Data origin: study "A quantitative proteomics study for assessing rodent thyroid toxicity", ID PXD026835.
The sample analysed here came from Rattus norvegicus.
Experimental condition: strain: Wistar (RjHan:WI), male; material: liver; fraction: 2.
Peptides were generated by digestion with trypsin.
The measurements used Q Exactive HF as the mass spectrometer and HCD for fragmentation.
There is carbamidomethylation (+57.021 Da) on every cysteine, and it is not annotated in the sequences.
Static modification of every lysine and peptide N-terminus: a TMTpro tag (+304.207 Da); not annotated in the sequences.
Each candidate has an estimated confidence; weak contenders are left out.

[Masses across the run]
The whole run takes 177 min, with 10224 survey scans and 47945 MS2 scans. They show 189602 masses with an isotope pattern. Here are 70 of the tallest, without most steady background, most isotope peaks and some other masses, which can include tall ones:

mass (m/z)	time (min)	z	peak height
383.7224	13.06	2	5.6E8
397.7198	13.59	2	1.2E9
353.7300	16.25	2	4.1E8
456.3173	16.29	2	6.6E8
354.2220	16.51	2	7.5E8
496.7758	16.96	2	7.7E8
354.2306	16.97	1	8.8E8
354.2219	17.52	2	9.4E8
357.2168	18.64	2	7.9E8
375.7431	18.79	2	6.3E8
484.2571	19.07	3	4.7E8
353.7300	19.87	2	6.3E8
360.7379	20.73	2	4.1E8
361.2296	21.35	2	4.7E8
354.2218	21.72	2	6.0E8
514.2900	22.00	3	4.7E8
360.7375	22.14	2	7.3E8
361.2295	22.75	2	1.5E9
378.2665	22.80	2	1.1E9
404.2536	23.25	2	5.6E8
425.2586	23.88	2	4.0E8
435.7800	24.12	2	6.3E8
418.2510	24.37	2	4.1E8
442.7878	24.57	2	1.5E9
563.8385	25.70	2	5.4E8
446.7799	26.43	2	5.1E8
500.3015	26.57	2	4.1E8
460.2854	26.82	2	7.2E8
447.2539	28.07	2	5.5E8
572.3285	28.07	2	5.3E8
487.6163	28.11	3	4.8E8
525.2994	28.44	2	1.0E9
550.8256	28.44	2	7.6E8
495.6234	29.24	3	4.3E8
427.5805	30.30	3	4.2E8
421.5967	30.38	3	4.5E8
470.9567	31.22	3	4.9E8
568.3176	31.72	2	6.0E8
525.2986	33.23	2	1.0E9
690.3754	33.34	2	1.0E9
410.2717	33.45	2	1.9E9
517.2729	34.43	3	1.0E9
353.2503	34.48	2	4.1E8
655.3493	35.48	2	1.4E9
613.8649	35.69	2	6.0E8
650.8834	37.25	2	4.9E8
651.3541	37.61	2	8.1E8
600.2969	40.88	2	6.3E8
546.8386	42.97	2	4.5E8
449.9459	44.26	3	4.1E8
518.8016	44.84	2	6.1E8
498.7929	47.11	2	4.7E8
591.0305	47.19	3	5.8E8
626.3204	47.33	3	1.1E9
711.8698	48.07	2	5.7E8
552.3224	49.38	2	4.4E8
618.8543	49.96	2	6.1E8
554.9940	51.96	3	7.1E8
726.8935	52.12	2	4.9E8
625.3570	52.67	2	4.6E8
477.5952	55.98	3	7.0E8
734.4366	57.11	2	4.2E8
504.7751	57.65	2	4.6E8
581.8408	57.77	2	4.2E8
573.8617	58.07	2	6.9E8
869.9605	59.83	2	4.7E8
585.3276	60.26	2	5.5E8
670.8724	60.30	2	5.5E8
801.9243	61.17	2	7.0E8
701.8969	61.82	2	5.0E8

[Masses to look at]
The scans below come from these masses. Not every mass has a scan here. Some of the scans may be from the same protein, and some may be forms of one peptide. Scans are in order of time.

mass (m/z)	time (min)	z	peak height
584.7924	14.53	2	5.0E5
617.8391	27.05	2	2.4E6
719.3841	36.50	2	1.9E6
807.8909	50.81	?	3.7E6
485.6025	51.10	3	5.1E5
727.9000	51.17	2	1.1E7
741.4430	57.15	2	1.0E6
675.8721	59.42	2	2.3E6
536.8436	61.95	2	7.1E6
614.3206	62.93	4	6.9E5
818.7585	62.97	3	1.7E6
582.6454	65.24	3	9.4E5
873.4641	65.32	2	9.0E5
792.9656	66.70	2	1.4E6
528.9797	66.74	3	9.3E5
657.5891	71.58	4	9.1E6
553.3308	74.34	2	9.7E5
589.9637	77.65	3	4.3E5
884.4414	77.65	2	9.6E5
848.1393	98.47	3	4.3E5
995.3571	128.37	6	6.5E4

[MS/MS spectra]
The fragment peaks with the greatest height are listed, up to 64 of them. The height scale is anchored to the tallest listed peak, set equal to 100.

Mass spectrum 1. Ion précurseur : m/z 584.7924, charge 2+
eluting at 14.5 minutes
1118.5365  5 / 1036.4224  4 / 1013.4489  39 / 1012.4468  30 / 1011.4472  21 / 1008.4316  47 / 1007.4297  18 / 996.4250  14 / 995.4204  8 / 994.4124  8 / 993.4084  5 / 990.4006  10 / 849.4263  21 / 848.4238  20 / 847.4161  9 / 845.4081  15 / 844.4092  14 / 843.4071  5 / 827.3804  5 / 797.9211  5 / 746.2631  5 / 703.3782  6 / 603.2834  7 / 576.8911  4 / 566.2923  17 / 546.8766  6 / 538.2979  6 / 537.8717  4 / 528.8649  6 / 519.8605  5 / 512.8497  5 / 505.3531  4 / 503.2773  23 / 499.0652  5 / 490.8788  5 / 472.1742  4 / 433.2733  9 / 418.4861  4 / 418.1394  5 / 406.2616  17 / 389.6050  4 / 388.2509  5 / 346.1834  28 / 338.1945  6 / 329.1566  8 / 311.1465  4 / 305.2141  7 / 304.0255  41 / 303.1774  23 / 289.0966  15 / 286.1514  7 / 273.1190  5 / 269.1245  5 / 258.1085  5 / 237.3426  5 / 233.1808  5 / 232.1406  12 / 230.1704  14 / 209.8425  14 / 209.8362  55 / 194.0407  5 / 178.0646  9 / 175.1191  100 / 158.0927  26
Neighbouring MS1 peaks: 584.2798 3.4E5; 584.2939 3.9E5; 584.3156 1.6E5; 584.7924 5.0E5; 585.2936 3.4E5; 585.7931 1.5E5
Candidate sequences:
- TCQENGR (prob. 60%)
Fragment annotation: 175.1191 [y(1)], 232.1406 [y(2)], 346.1834 [y(3)], 603.2834 [y(5)], 406.2616 [b(1)], 566.2923 [b(2)], 158.0927 [y(1)-NH3], 329.1566 [y(3)-NH3], 538.2979 [a(2)], 418.1394 [internal CQE], 305.2141 [cleaved tag]

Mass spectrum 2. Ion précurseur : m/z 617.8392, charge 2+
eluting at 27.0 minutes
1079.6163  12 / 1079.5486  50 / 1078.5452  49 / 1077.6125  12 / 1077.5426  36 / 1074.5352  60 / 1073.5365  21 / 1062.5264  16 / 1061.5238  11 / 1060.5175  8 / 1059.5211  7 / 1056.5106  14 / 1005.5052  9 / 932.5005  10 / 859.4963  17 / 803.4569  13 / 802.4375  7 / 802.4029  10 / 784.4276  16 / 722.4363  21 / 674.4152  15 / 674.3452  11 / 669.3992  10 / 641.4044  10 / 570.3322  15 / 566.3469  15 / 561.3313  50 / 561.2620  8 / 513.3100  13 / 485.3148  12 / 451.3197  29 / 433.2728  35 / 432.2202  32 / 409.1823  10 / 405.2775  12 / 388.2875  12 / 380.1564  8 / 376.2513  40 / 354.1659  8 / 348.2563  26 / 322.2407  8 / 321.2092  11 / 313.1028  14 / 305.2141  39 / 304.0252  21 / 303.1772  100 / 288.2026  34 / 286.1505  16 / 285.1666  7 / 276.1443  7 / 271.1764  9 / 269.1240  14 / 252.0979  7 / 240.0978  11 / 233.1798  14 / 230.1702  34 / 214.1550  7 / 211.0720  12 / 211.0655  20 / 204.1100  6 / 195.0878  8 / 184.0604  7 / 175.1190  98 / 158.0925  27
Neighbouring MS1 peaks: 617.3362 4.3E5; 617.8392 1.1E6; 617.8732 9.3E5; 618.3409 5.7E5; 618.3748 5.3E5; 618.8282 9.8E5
Candidate sequences:
- QQIEEQR (prob. 50%)
- QQLEEQR (prob. 50%)
Fragment annotation for the leading candidate: 175.1190 [y(1)], 303.1772 [y(2)], 432.2202 [y(3)], 561.2620 [y(4)], 674.3452 [y(5)], 802.4029 [y(6)], 433.2728 [b(1)], 561.3313 [b(2)], 674.4152 [b(3)], 803.4569 [b(4)], 932.5005 [b(5)], 158.0925 [y(1)-NH3], 285.1666 [y(2)-H2O], 286.1505 [y(2)-NH3], 405.2775 [a(1)], 305.2141 [cleaved tag]

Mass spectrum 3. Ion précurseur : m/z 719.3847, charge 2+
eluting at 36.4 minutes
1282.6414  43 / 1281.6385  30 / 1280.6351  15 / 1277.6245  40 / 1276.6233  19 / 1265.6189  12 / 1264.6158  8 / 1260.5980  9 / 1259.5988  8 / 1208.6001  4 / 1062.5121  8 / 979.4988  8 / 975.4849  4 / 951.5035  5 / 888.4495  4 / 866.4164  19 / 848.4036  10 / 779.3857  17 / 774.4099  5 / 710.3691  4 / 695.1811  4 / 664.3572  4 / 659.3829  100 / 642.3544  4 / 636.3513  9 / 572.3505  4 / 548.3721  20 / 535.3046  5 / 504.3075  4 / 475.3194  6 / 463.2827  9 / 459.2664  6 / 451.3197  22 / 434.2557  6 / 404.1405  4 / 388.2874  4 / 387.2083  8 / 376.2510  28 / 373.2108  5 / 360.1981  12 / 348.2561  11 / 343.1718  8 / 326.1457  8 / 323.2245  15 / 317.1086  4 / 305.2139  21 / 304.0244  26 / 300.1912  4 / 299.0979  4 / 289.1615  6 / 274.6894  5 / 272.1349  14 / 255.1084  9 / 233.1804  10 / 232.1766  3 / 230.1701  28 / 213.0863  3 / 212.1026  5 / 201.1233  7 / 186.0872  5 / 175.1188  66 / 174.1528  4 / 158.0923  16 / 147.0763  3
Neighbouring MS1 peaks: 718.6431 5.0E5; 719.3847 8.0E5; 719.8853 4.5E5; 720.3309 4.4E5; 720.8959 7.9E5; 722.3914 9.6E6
Candidate sequences:
- ASSNDSLVANR (prob. 99%)
Fragment annotation: 175.1188 [y(1)], 289.1615 [y(2)], 360.1981 [y(3)], 459.2664 [y(4)], 572.3505 [y(5)], 659.3829 [y(6)], 774.4099 [y(7)], 888.4495 [y(8)], 975.4849 [y(9)], 1062.5121 [y(10)], 376.2510 [b(1)], 463.2827 [b(2)], 664.3572 [b(4)], 779.3857 [b(5)], 866.4164 [b(6)], 979.4988 [b(7)], 158.0923 [y(1)-NH3], 272.1349 [y(2)-NH3], 343.1718 [y(3)-NH3], 642.3544 [y(6)-NH3], 848.4036 [b(6)-H2O], 348.2561 [a(1)], 951.5035 [a(7)], 186.0872 [internal AN], 201.1233 [internal SL], 299.0979 [internal SND-H2O], 300.1912 [internal SLV], 317.1086 [internal SND], 404.1405 [internal SSND], 305.2139 [cleaved tag]

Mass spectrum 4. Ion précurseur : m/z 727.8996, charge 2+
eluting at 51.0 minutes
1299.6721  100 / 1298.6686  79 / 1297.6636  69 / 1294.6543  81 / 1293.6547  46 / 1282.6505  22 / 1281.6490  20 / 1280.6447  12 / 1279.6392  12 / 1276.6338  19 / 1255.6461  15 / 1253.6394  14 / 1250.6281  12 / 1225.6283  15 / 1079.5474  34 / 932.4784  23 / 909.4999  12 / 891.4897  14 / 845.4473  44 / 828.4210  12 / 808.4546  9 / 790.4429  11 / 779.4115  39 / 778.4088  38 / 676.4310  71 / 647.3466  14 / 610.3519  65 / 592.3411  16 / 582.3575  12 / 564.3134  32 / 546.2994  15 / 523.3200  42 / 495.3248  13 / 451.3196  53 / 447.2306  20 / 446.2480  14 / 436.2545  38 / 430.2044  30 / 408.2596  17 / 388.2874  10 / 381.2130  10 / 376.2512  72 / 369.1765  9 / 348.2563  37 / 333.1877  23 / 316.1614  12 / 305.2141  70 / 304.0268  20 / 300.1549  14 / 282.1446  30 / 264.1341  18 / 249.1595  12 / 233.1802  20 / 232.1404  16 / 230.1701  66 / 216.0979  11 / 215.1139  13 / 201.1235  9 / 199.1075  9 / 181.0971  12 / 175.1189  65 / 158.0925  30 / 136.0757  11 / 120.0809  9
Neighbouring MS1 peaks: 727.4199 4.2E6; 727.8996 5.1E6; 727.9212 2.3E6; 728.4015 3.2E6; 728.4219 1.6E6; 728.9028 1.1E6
Candidate sequences:
- AFSPTTVNTGR (prob. 99%)
Fragment annotation: 175.1189 [y(1)], 232.1404 [y(2)], 333.1877 [y(3)], 447.2306 [y(4)], 546.2994 [y(5)], 647.3466 [y(6)], 845.4473 [y(8)], 932.4784 [y(9)], 1079.5474 [y(10)], 376.2512 [b(1)], 523.3200 [b(2)], 610.3519 [b(3)], 808.4546 [b(5)], 909.4999 [b(6)], 158.0925 [y(1)-NH3], 215.1139 [y(2)-NH3], 316.1614 [y(3)-NH3], 430.2044 [y(4)-NH3], 828.4210 [y(8)-NH3], 592.3411 [b(3)-H2O], 790.4429 [b(5)-H2O], 891.4897 [b(6)-H2O], 348.2563 [a(1)], 495.3248 [a(2)], 582.3575 [a(3)], 282.1446 [internal PTT-H2O], 300.1549 [internal PTT], 120.0809 [imm. F], 305.2141 [cleaved tag]

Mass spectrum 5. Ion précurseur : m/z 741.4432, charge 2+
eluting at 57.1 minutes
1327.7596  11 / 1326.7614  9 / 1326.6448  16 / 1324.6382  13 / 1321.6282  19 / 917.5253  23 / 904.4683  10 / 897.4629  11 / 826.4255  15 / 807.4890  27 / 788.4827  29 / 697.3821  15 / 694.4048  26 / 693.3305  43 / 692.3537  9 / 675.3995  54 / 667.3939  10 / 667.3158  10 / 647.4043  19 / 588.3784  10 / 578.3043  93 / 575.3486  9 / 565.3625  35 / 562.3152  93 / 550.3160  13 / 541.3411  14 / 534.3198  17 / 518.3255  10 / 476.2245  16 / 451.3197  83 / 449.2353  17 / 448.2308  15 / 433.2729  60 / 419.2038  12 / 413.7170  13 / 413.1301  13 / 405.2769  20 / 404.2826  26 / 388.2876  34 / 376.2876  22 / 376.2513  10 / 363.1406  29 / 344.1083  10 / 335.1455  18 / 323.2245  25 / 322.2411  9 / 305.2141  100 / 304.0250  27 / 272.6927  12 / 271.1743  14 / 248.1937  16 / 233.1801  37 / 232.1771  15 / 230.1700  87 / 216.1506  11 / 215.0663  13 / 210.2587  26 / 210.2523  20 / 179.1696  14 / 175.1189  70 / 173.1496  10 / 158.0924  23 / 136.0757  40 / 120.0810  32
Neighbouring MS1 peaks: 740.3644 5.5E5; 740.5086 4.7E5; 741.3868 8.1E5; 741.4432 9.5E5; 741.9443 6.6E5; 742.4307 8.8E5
Candidate sequences:
- QEILENK (prob. 80%)
- QEIIENK (prob. 20%)
Fragment annotation for the leading candidate: 451.3197 [y(1)], 565.3625 [y(2)], 694.4048 [y(3)], 807.4890 [y(4)], 433.2729 [b(1)], 562.3152 [b(2)], 675.3995 [b(3)], 788.4827 [b(4)], 917.5253 [b(5)], 405.2769 [a(1)], 534.3198 [a(2)], 647.4043 [a(3)], 305.2141 [cleaved tag]

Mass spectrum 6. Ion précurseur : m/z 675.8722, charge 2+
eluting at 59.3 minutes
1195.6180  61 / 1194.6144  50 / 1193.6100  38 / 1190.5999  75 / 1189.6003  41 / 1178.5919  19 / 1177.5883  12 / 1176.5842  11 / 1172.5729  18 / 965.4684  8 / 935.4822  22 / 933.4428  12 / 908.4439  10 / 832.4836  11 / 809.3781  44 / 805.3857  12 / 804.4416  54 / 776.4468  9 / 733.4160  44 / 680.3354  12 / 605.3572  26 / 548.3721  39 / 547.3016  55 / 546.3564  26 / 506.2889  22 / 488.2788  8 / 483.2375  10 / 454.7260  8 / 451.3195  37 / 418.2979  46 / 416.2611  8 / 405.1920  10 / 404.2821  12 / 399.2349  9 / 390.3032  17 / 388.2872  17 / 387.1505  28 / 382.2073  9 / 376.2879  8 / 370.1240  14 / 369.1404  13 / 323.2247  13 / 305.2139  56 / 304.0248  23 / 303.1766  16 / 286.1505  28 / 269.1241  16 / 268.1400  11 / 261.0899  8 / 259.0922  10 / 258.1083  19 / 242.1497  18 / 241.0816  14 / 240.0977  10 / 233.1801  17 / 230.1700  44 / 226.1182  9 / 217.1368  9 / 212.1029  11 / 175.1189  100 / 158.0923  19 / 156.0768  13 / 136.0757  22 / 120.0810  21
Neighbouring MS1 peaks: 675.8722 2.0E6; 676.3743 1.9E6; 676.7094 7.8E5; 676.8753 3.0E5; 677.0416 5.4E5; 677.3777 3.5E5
Candidate sequences:
- LQEEMLQR (prob. 99%)
Fragment annotation: 175.1189 [y(1)], 303.1766 [y(2)], 416.2611 [y(3)], 547.3016 [y(4)], 805.3857 [y(6)], 933.4428 [y(7)], 418.2979 [b(1)], 546.3564 [b(2)], 804.4416 [b(4)], 935.4822 [b(5)], 158.0923 [y(1)-NH3], 286.1505 [y(2)-NH3], 399.2349 [y(3)-NH3], 390.3032 [a(1)], 776.4468 [a(4)], 369.1404 [internal QEE-H2O], 387.1505 [internal QEE], 305.2139 [cleaved tag]
Probably co-isolated: CTGGEVGATSALAPK [z=3] - 451.3195 [y(1)], 548.3721 [y(2)], 680.3354 [b(4)], 809.3781 [b(5)], 908.4439 [b(6)], 965.4684 [b(7)]

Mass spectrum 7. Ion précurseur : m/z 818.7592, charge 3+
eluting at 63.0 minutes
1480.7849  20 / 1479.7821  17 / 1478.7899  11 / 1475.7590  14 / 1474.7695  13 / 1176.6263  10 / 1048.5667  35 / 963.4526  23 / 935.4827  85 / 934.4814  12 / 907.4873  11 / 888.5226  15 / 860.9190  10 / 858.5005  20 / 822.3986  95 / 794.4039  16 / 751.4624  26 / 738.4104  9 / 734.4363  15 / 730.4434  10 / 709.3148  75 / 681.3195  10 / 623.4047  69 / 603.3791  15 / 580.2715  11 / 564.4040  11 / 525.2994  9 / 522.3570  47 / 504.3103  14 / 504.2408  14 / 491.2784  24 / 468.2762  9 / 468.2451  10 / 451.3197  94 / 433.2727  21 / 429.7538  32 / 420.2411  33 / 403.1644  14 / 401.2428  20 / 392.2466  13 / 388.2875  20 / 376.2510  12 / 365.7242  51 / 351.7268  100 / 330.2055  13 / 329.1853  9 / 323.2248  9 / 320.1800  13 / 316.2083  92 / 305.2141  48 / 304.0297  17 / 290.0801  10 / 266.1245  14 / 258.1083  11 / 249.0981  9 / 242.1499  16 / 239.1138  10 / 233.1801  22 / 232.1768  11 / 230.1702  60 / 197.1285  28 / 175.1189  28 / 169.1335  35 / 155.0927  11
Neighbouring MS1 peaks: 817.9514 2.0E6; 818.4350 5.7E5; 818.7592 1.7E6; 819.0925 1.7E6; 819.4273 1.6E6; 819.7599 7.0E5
Candidate sequences:
- DCELLLQECTHQTAK (prob. 99%)
Fragment annotation: 451.3197 [y(1)], 522.3570 [y(2)], 623.4047 [y(3)], 751.4624 [y(4)], 888.5226 [y(5)], 420.2411 [b(1)], 580.2715 [b(2)], 709.3148 [b(3)], 822.3986 [b(4)], 935.4827 [b(5)], 1048.5667 [b(6)], 1176.6263 [b(7)], 734.4363 [y(4)-NH3], 392.2466 [a(1)], 681.3195 [a(3)], 794.4039 [a(4)], 907.4873 [a(5)], 403.1644 [internal CEL], 305.2141 [cleaved tag]

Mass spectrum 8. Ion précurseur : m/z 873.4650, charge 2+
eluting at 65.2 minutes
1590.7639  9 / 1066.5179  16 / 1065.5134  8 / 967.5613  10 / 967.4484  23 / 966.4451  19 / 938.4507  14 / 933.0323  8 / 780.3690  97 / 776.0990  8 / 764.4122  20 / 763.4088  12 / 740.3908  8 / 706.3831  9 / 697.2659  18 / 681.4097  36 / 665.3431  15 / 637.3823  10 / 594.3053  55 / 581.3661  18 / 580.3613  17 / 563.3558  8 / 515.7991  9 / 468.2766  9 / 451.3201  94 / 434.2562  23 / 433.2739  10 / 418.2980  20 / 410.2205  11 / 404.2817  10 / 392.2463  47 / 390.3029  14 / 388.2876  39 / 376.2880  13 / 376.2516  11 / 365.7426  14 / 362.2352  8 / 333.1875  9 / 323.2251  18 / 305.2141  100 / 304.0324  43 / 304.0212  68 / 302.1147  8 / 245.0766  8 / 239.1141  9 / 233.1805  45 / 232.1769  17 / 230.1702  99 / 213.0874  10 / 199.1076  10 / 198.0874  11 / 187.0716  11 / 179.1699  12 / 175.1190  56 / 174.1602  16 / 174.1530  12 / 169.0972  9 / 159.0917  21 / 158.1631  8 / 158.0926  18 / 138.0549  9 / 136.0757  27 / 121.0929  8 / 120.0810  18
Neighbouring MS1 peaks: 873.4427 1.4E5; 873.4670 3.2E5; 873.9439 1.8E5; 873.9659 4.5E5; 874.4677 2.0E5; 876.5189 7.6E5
Candidate sequences:
- SSDADWVTEK (prob. 99%)
Fragment annotation: 451.3201 [y(1)], 580.3613 [y(2)], 681.4097 [y(3)], 392.2463 [b(1)], 594.3053 [b(3)], 665.3431 [b(4)], 780.3690 [b(5)], 966.4451 [b(6)], 1065.5134 [b(7)], 938.4507 [a(6)], 159.0917 [imm. W], 305.2141 [cleaved tag], 967.4484 [b(6) 13C]

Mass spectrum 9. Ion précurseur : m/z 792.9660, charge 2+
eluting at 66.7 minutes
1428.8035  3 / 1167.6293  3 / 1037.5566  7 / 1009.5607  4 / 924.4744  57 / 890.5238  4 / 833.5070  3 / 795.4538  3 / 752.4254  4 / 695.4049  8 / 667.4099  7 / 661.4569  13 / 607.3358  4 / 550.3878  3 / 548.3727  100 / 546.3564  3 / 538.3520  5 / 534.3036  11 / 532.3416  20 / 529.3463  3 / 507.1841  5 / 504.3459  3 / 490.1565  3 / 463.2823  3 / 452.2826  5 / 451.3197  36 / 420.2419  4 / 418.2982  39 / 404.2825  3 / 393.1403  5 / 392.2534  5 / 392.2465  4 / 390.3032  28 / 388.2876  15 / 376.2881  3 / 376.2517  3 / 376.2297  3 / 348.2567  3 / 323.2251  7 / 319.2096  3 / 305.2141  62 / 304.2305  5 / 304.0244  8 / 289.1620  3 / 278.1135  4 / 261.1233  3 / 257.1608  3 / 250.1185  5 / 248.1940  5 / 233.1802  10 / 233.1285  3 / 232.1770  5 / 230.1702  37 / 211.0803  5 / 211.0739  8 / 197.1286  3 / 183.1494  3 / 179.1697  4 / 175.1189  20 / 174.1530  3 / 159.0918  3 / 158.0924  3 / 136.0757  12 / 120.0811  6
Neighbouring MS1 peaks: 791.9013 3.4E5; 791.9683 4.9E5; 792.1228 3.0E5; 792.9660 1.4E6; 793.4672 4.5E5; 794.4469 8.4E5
Candidate sequences:
- INYGGDIPK (prob. 99%)
Fragment annotation: 451.3197 [y(1)], 548.3727 [y(2)], 661.4569 [y(3)], 833.5070 [y(5)], 890.5238 [y(6)], 1167.6293 [y(8)], 418.2982 [b(1)], 532.3416 [b(2)], 695.4049 [b(3)], 752.4254 [b(4)], 924.4744 [b(6)], 1037.5566 [b(7)], 390.3032 [a(1)], 504.3459 [a(2)], 667.4099 [a(3)], 1009.5607 [a(7)], 250.1185 [internal NY-CO], 278.1135 [internal NY], 393.1403 [internal YGGD], 136.0757 [imm. Y], 305.2141 [cleaved tag]

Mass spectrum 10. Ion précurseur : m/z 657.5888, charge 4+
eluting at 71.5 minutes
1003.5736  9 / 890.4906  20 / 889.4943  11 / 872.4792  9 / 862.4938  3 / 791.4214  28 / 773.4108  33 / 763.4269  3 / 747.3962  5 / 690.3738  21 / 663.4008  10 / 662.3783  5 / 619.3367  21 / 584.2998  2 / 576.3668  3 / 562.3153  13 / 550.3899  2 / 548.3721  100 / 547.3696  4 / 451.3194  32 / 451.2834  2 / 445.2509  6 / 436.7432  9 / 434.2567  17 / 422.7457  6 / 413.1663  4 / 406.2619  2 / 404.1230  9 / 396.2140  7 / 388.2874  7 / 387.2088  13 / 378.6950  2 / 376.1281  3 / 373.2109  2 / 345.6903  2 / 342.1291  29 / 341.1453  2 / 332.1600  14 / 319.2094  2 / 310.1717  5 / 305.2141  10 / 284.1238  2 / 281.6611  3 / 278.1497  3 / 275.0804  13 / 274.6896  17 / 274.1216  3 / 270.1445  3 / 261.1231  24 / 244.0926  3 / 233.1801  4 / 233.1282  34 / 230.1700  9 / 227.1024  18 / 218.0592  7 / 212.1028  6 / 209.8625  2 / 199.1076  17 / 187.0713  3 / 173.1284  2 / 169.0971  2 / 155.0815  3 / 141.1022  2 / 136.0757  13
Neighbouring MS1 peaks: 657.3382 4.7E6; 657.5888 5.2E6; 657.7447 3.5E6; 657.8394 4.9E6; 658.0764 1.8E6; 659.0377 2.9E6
Candidate sequences: none found

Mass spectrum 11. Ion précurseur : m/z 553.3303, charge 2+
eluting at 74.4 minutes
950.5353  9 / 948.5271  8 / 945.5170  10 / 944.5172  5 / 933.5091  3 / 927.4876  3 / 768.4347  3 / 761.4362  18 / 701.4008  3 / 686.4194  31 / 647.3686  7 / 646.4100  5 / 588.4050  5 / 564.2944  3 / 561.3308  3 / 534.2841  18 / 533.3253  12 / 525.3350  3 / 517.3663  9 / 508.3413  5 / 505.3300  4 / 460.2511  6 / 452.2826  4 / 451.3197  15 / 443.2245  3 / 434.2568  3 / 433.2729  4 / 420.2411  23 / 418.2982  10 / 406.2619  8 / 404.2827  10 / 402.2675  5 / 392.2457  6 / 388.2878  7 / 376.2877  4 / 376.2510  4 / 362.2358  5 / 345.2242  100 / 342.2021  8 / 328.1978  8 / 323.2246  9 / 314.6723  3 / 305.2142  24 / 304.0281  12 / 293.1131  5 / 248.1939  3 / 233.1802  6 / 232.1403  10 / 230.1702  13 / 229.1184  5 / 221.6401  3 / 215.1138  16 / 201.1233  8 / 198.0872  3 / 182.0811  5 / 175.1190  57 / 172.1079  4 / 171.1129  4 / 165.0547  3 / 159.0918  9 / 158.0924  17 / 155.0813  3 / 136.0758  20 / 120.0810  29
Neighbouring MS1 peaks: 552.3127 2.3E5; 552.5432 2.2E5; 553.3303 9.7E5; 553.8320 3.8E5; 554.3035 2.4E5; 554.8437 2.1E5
Candidate sequences:
- DLLDIGR (prob. 98%)
Fragment annotation: 175.1190 [y(1)], 232.1403 [y(2)], 345.2242 [y(3)], 460.2511 [y(4)], 686.4194 [y(6)], 420.2411 [b(1)], 533.3253 [b(2)], 646.4100 [b(3)], 761.4362 [b(4)], 158.0924 [y(1)-NH3], 215.1138 [y(2)-NH3], 328.1978 [y(3)-NH3], 443.2245 [y(4)-NH3], 392.2457 [a(1)], 505.3300 [a(2)], 171.1129 [internal IG], 201.1233 [internal LD-CO], 229.1184 [internal LD], 342.2021 [internal LLD], 305.2142 [cleaved tag]

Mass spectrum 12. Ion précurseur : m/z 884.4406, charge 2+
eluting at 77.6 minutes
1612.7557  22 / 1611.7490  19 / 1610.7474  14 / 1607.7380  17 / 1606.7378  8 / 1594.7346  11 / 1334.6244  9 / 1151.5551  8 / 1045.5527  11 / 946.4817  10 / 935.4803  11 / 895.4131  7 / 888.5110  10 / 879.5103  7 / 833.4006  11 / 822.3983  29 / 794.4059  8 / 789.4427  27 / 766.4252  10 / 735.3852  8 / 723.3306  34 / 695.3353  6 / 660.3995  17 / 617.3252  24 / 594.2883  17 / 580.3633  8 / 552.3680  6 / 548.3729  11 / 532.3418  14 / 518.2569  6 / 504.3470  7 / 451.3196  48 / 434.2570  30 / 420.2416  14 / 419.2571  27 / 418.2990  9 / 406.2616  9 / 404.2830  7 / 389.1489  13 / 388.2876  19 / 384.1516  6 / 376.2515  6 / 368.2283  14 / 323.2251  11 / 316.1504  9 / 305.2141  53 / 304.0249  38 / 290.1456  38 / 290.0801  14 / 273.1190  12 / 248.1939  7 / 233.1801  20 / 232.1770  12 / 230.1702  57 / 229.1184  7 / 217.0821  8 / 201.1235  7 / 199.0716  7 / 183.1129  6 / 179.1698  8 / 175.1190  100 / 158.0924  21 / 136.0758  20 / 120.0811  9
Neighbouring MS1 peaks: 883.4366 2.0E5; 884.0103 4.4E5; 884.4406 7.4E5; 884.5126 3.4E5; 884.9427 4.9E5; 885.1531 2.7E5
Candidate sequences:
- ECEVLSEVVEDR (prob. 99%)
Fragment annotation: 175.1190 [y(1)], 290.1456 [y(2)], 518.2569 [y(4)], 617.3252 [y(5)], 833.4006 [y(7)], 946.4817 [y(8)], 1045.5527 [y(9)], 1334.6244 [y(11)], 434.2570 [b(1)], 594.2883 [b(2)], 723.3306 [b(3)], 822.3983 [b(4)], 935.4803 [b(5)], 1151.5551 [b(7)], 158.0924 [y(1)-NH3], 273.1190 [y(2)-NH3], 406.2616 [a(1)], 695.3353 [a(3)], 794.4059 [a(4)], 316.1504 [internal SEV], 389.1489 [internal CEV], 305.2141 [cleaved tag]

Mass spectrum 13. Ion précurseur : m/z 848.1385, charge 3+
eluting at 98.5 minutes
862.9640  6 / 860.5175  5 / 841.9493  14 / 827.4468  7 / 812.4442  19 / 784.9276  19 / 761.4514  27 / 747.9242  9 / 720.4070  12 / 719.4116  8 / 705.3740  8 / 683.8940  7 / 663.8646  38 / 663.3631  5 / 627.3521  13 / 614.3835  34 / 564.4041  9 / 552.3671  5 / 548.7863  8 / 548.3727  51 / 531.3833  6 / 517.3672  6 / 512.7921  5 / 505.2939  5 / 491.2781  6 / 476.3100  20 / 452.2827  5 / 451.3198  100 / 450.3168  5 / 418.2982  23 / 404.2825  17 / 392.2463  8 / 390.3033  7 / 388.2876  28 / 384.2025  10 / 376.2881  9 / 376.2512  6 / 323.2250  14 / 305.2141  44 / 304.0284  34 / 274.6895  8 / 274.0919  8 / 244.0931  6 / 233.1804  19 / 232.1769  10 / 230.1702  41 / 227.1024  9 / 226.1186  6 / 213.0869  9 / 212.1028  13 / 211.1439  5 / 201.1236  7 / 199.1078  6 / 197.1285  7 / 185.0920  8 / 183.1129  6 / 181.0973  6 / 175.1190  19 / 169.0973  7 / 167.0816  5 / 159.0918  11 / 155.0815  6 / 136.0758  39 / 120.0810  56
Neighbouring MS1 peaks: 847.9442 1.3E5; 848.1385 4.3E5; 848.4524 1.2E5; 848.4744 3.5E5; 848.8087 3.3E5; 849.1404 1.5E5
Candidate sequences:
- VKDMEDLENVFYK (prob. 99%)
Fragment annotation: 451.3198 [y(1)], 614.3835 [y(2)], 761.4514 [y(3)], 860.5175 [y(4)], 404.2825 [b(1)], 476.3100 [b(3)++], 663.8646 [b(6)++], 720.4070 [b(7)++], 784.9276 [b(8)++], 841.9493 [b(9)++], 376.2881 [a(1)], 120.0810 [imm. F], 136.0758 [imm. Y], 305.2141 [cleaved tag]

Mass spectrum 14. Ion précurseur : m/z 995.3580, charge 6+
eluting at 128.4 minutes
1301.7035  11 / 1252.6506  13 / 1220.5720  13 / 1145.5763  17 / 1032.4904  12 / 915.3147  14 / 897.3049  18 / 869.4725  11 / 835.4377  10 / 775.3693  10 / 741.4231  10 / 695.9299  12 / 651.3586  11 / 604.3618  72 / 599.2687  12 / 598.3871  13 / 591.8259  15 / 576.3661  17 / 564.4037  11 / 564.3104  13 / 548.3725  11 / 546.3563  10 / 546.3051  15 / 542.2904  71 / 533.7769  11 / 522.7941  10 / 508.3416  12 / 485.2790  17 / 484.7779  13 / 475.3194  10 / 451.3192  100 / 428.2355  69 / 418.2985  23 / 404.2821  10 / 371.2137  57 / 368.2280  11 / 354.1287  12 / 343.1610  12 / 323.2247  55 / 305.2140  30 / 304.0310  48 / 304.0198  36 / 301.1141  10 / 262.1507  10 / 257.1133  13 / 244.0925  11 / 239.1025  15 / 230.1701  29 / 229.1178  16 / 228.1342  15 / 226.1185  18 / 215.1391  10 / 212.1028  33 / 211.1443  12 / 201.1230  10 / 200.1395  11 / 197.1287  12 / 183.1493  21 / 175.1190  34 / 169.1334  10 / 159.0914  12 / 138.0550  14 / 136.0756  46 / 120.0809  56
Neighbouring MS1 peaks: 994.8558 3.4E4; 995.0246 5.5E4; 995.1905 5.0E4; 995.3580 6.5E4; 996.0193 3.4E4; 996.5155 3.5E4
Candidate sequences: not identified

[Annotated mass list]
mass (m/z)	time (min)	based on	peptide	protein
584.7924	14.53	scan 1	TCQENGR (uncertain)	Complement C2 (Q7TP05), if the peptide is right
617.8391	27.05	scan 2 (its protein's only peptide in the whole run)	QQIEEQR (I or L uncertain)	Flot1 (rests on one peptide)
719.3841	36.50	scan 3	ASSNDSLVANR	Tmpo
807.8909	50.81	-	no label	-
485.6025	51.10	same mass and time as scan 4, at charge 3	AFSPTTVNTGR	Sec61a1
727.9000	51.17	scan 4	AFSPTTVNTGR	Sec61a1
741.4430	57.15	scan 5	QEILENK (I or L uncertain)	Samm50 (or a close relative)
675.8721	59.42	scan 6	LQEEMLQR	Vim
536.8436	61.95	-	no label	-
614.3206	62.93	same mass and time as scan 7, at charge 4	DCELLLQECTHQTAK	a variant or close relative of Sec14l2
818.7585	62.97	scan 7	DCELLLQECTHQTAK	a variant or close relative of Sec14l2
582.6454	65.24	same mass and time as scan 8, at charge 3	SSDADWVTEK	Complement C2 (Q7TP05)
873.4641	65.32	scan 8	SSDADWVTEK	Complement C2 (Q7TP05)
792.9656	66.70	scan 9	INYGGDIPK	Sec14l2
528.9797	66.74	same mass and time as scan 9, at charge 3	INYGGDIPK	Sec14l2
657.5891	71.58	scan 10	no label	-
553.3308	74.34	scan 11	DLLDIGR	Complement C2 (Q7TP05)
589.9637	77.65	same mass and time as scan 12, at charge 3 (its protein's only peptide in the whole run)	ECEVLSEVVEDR	Sdsl (rests on one peptide)
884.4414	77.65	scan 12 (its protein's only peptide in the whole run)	ECEVLSEVVEDR	Sdsl (rests on one peptide)
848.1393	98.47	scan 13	VKDMEDLENVFYK	Complement C2 (Q7TP05)
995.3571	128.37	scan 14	no label	-

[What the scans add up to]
- Scans 7 and 9: 2 peptides of SEC14-like protein 2 (Sec14l2, Q99MS0) or of its close relatives.
- Scans 8, 11 and 13: 3 peptides of Complement C2 (Q7TP05). These scans cover residues 681-690, 759-765 and 807-819 of its 1116 residues. Scan 1 may belong here too.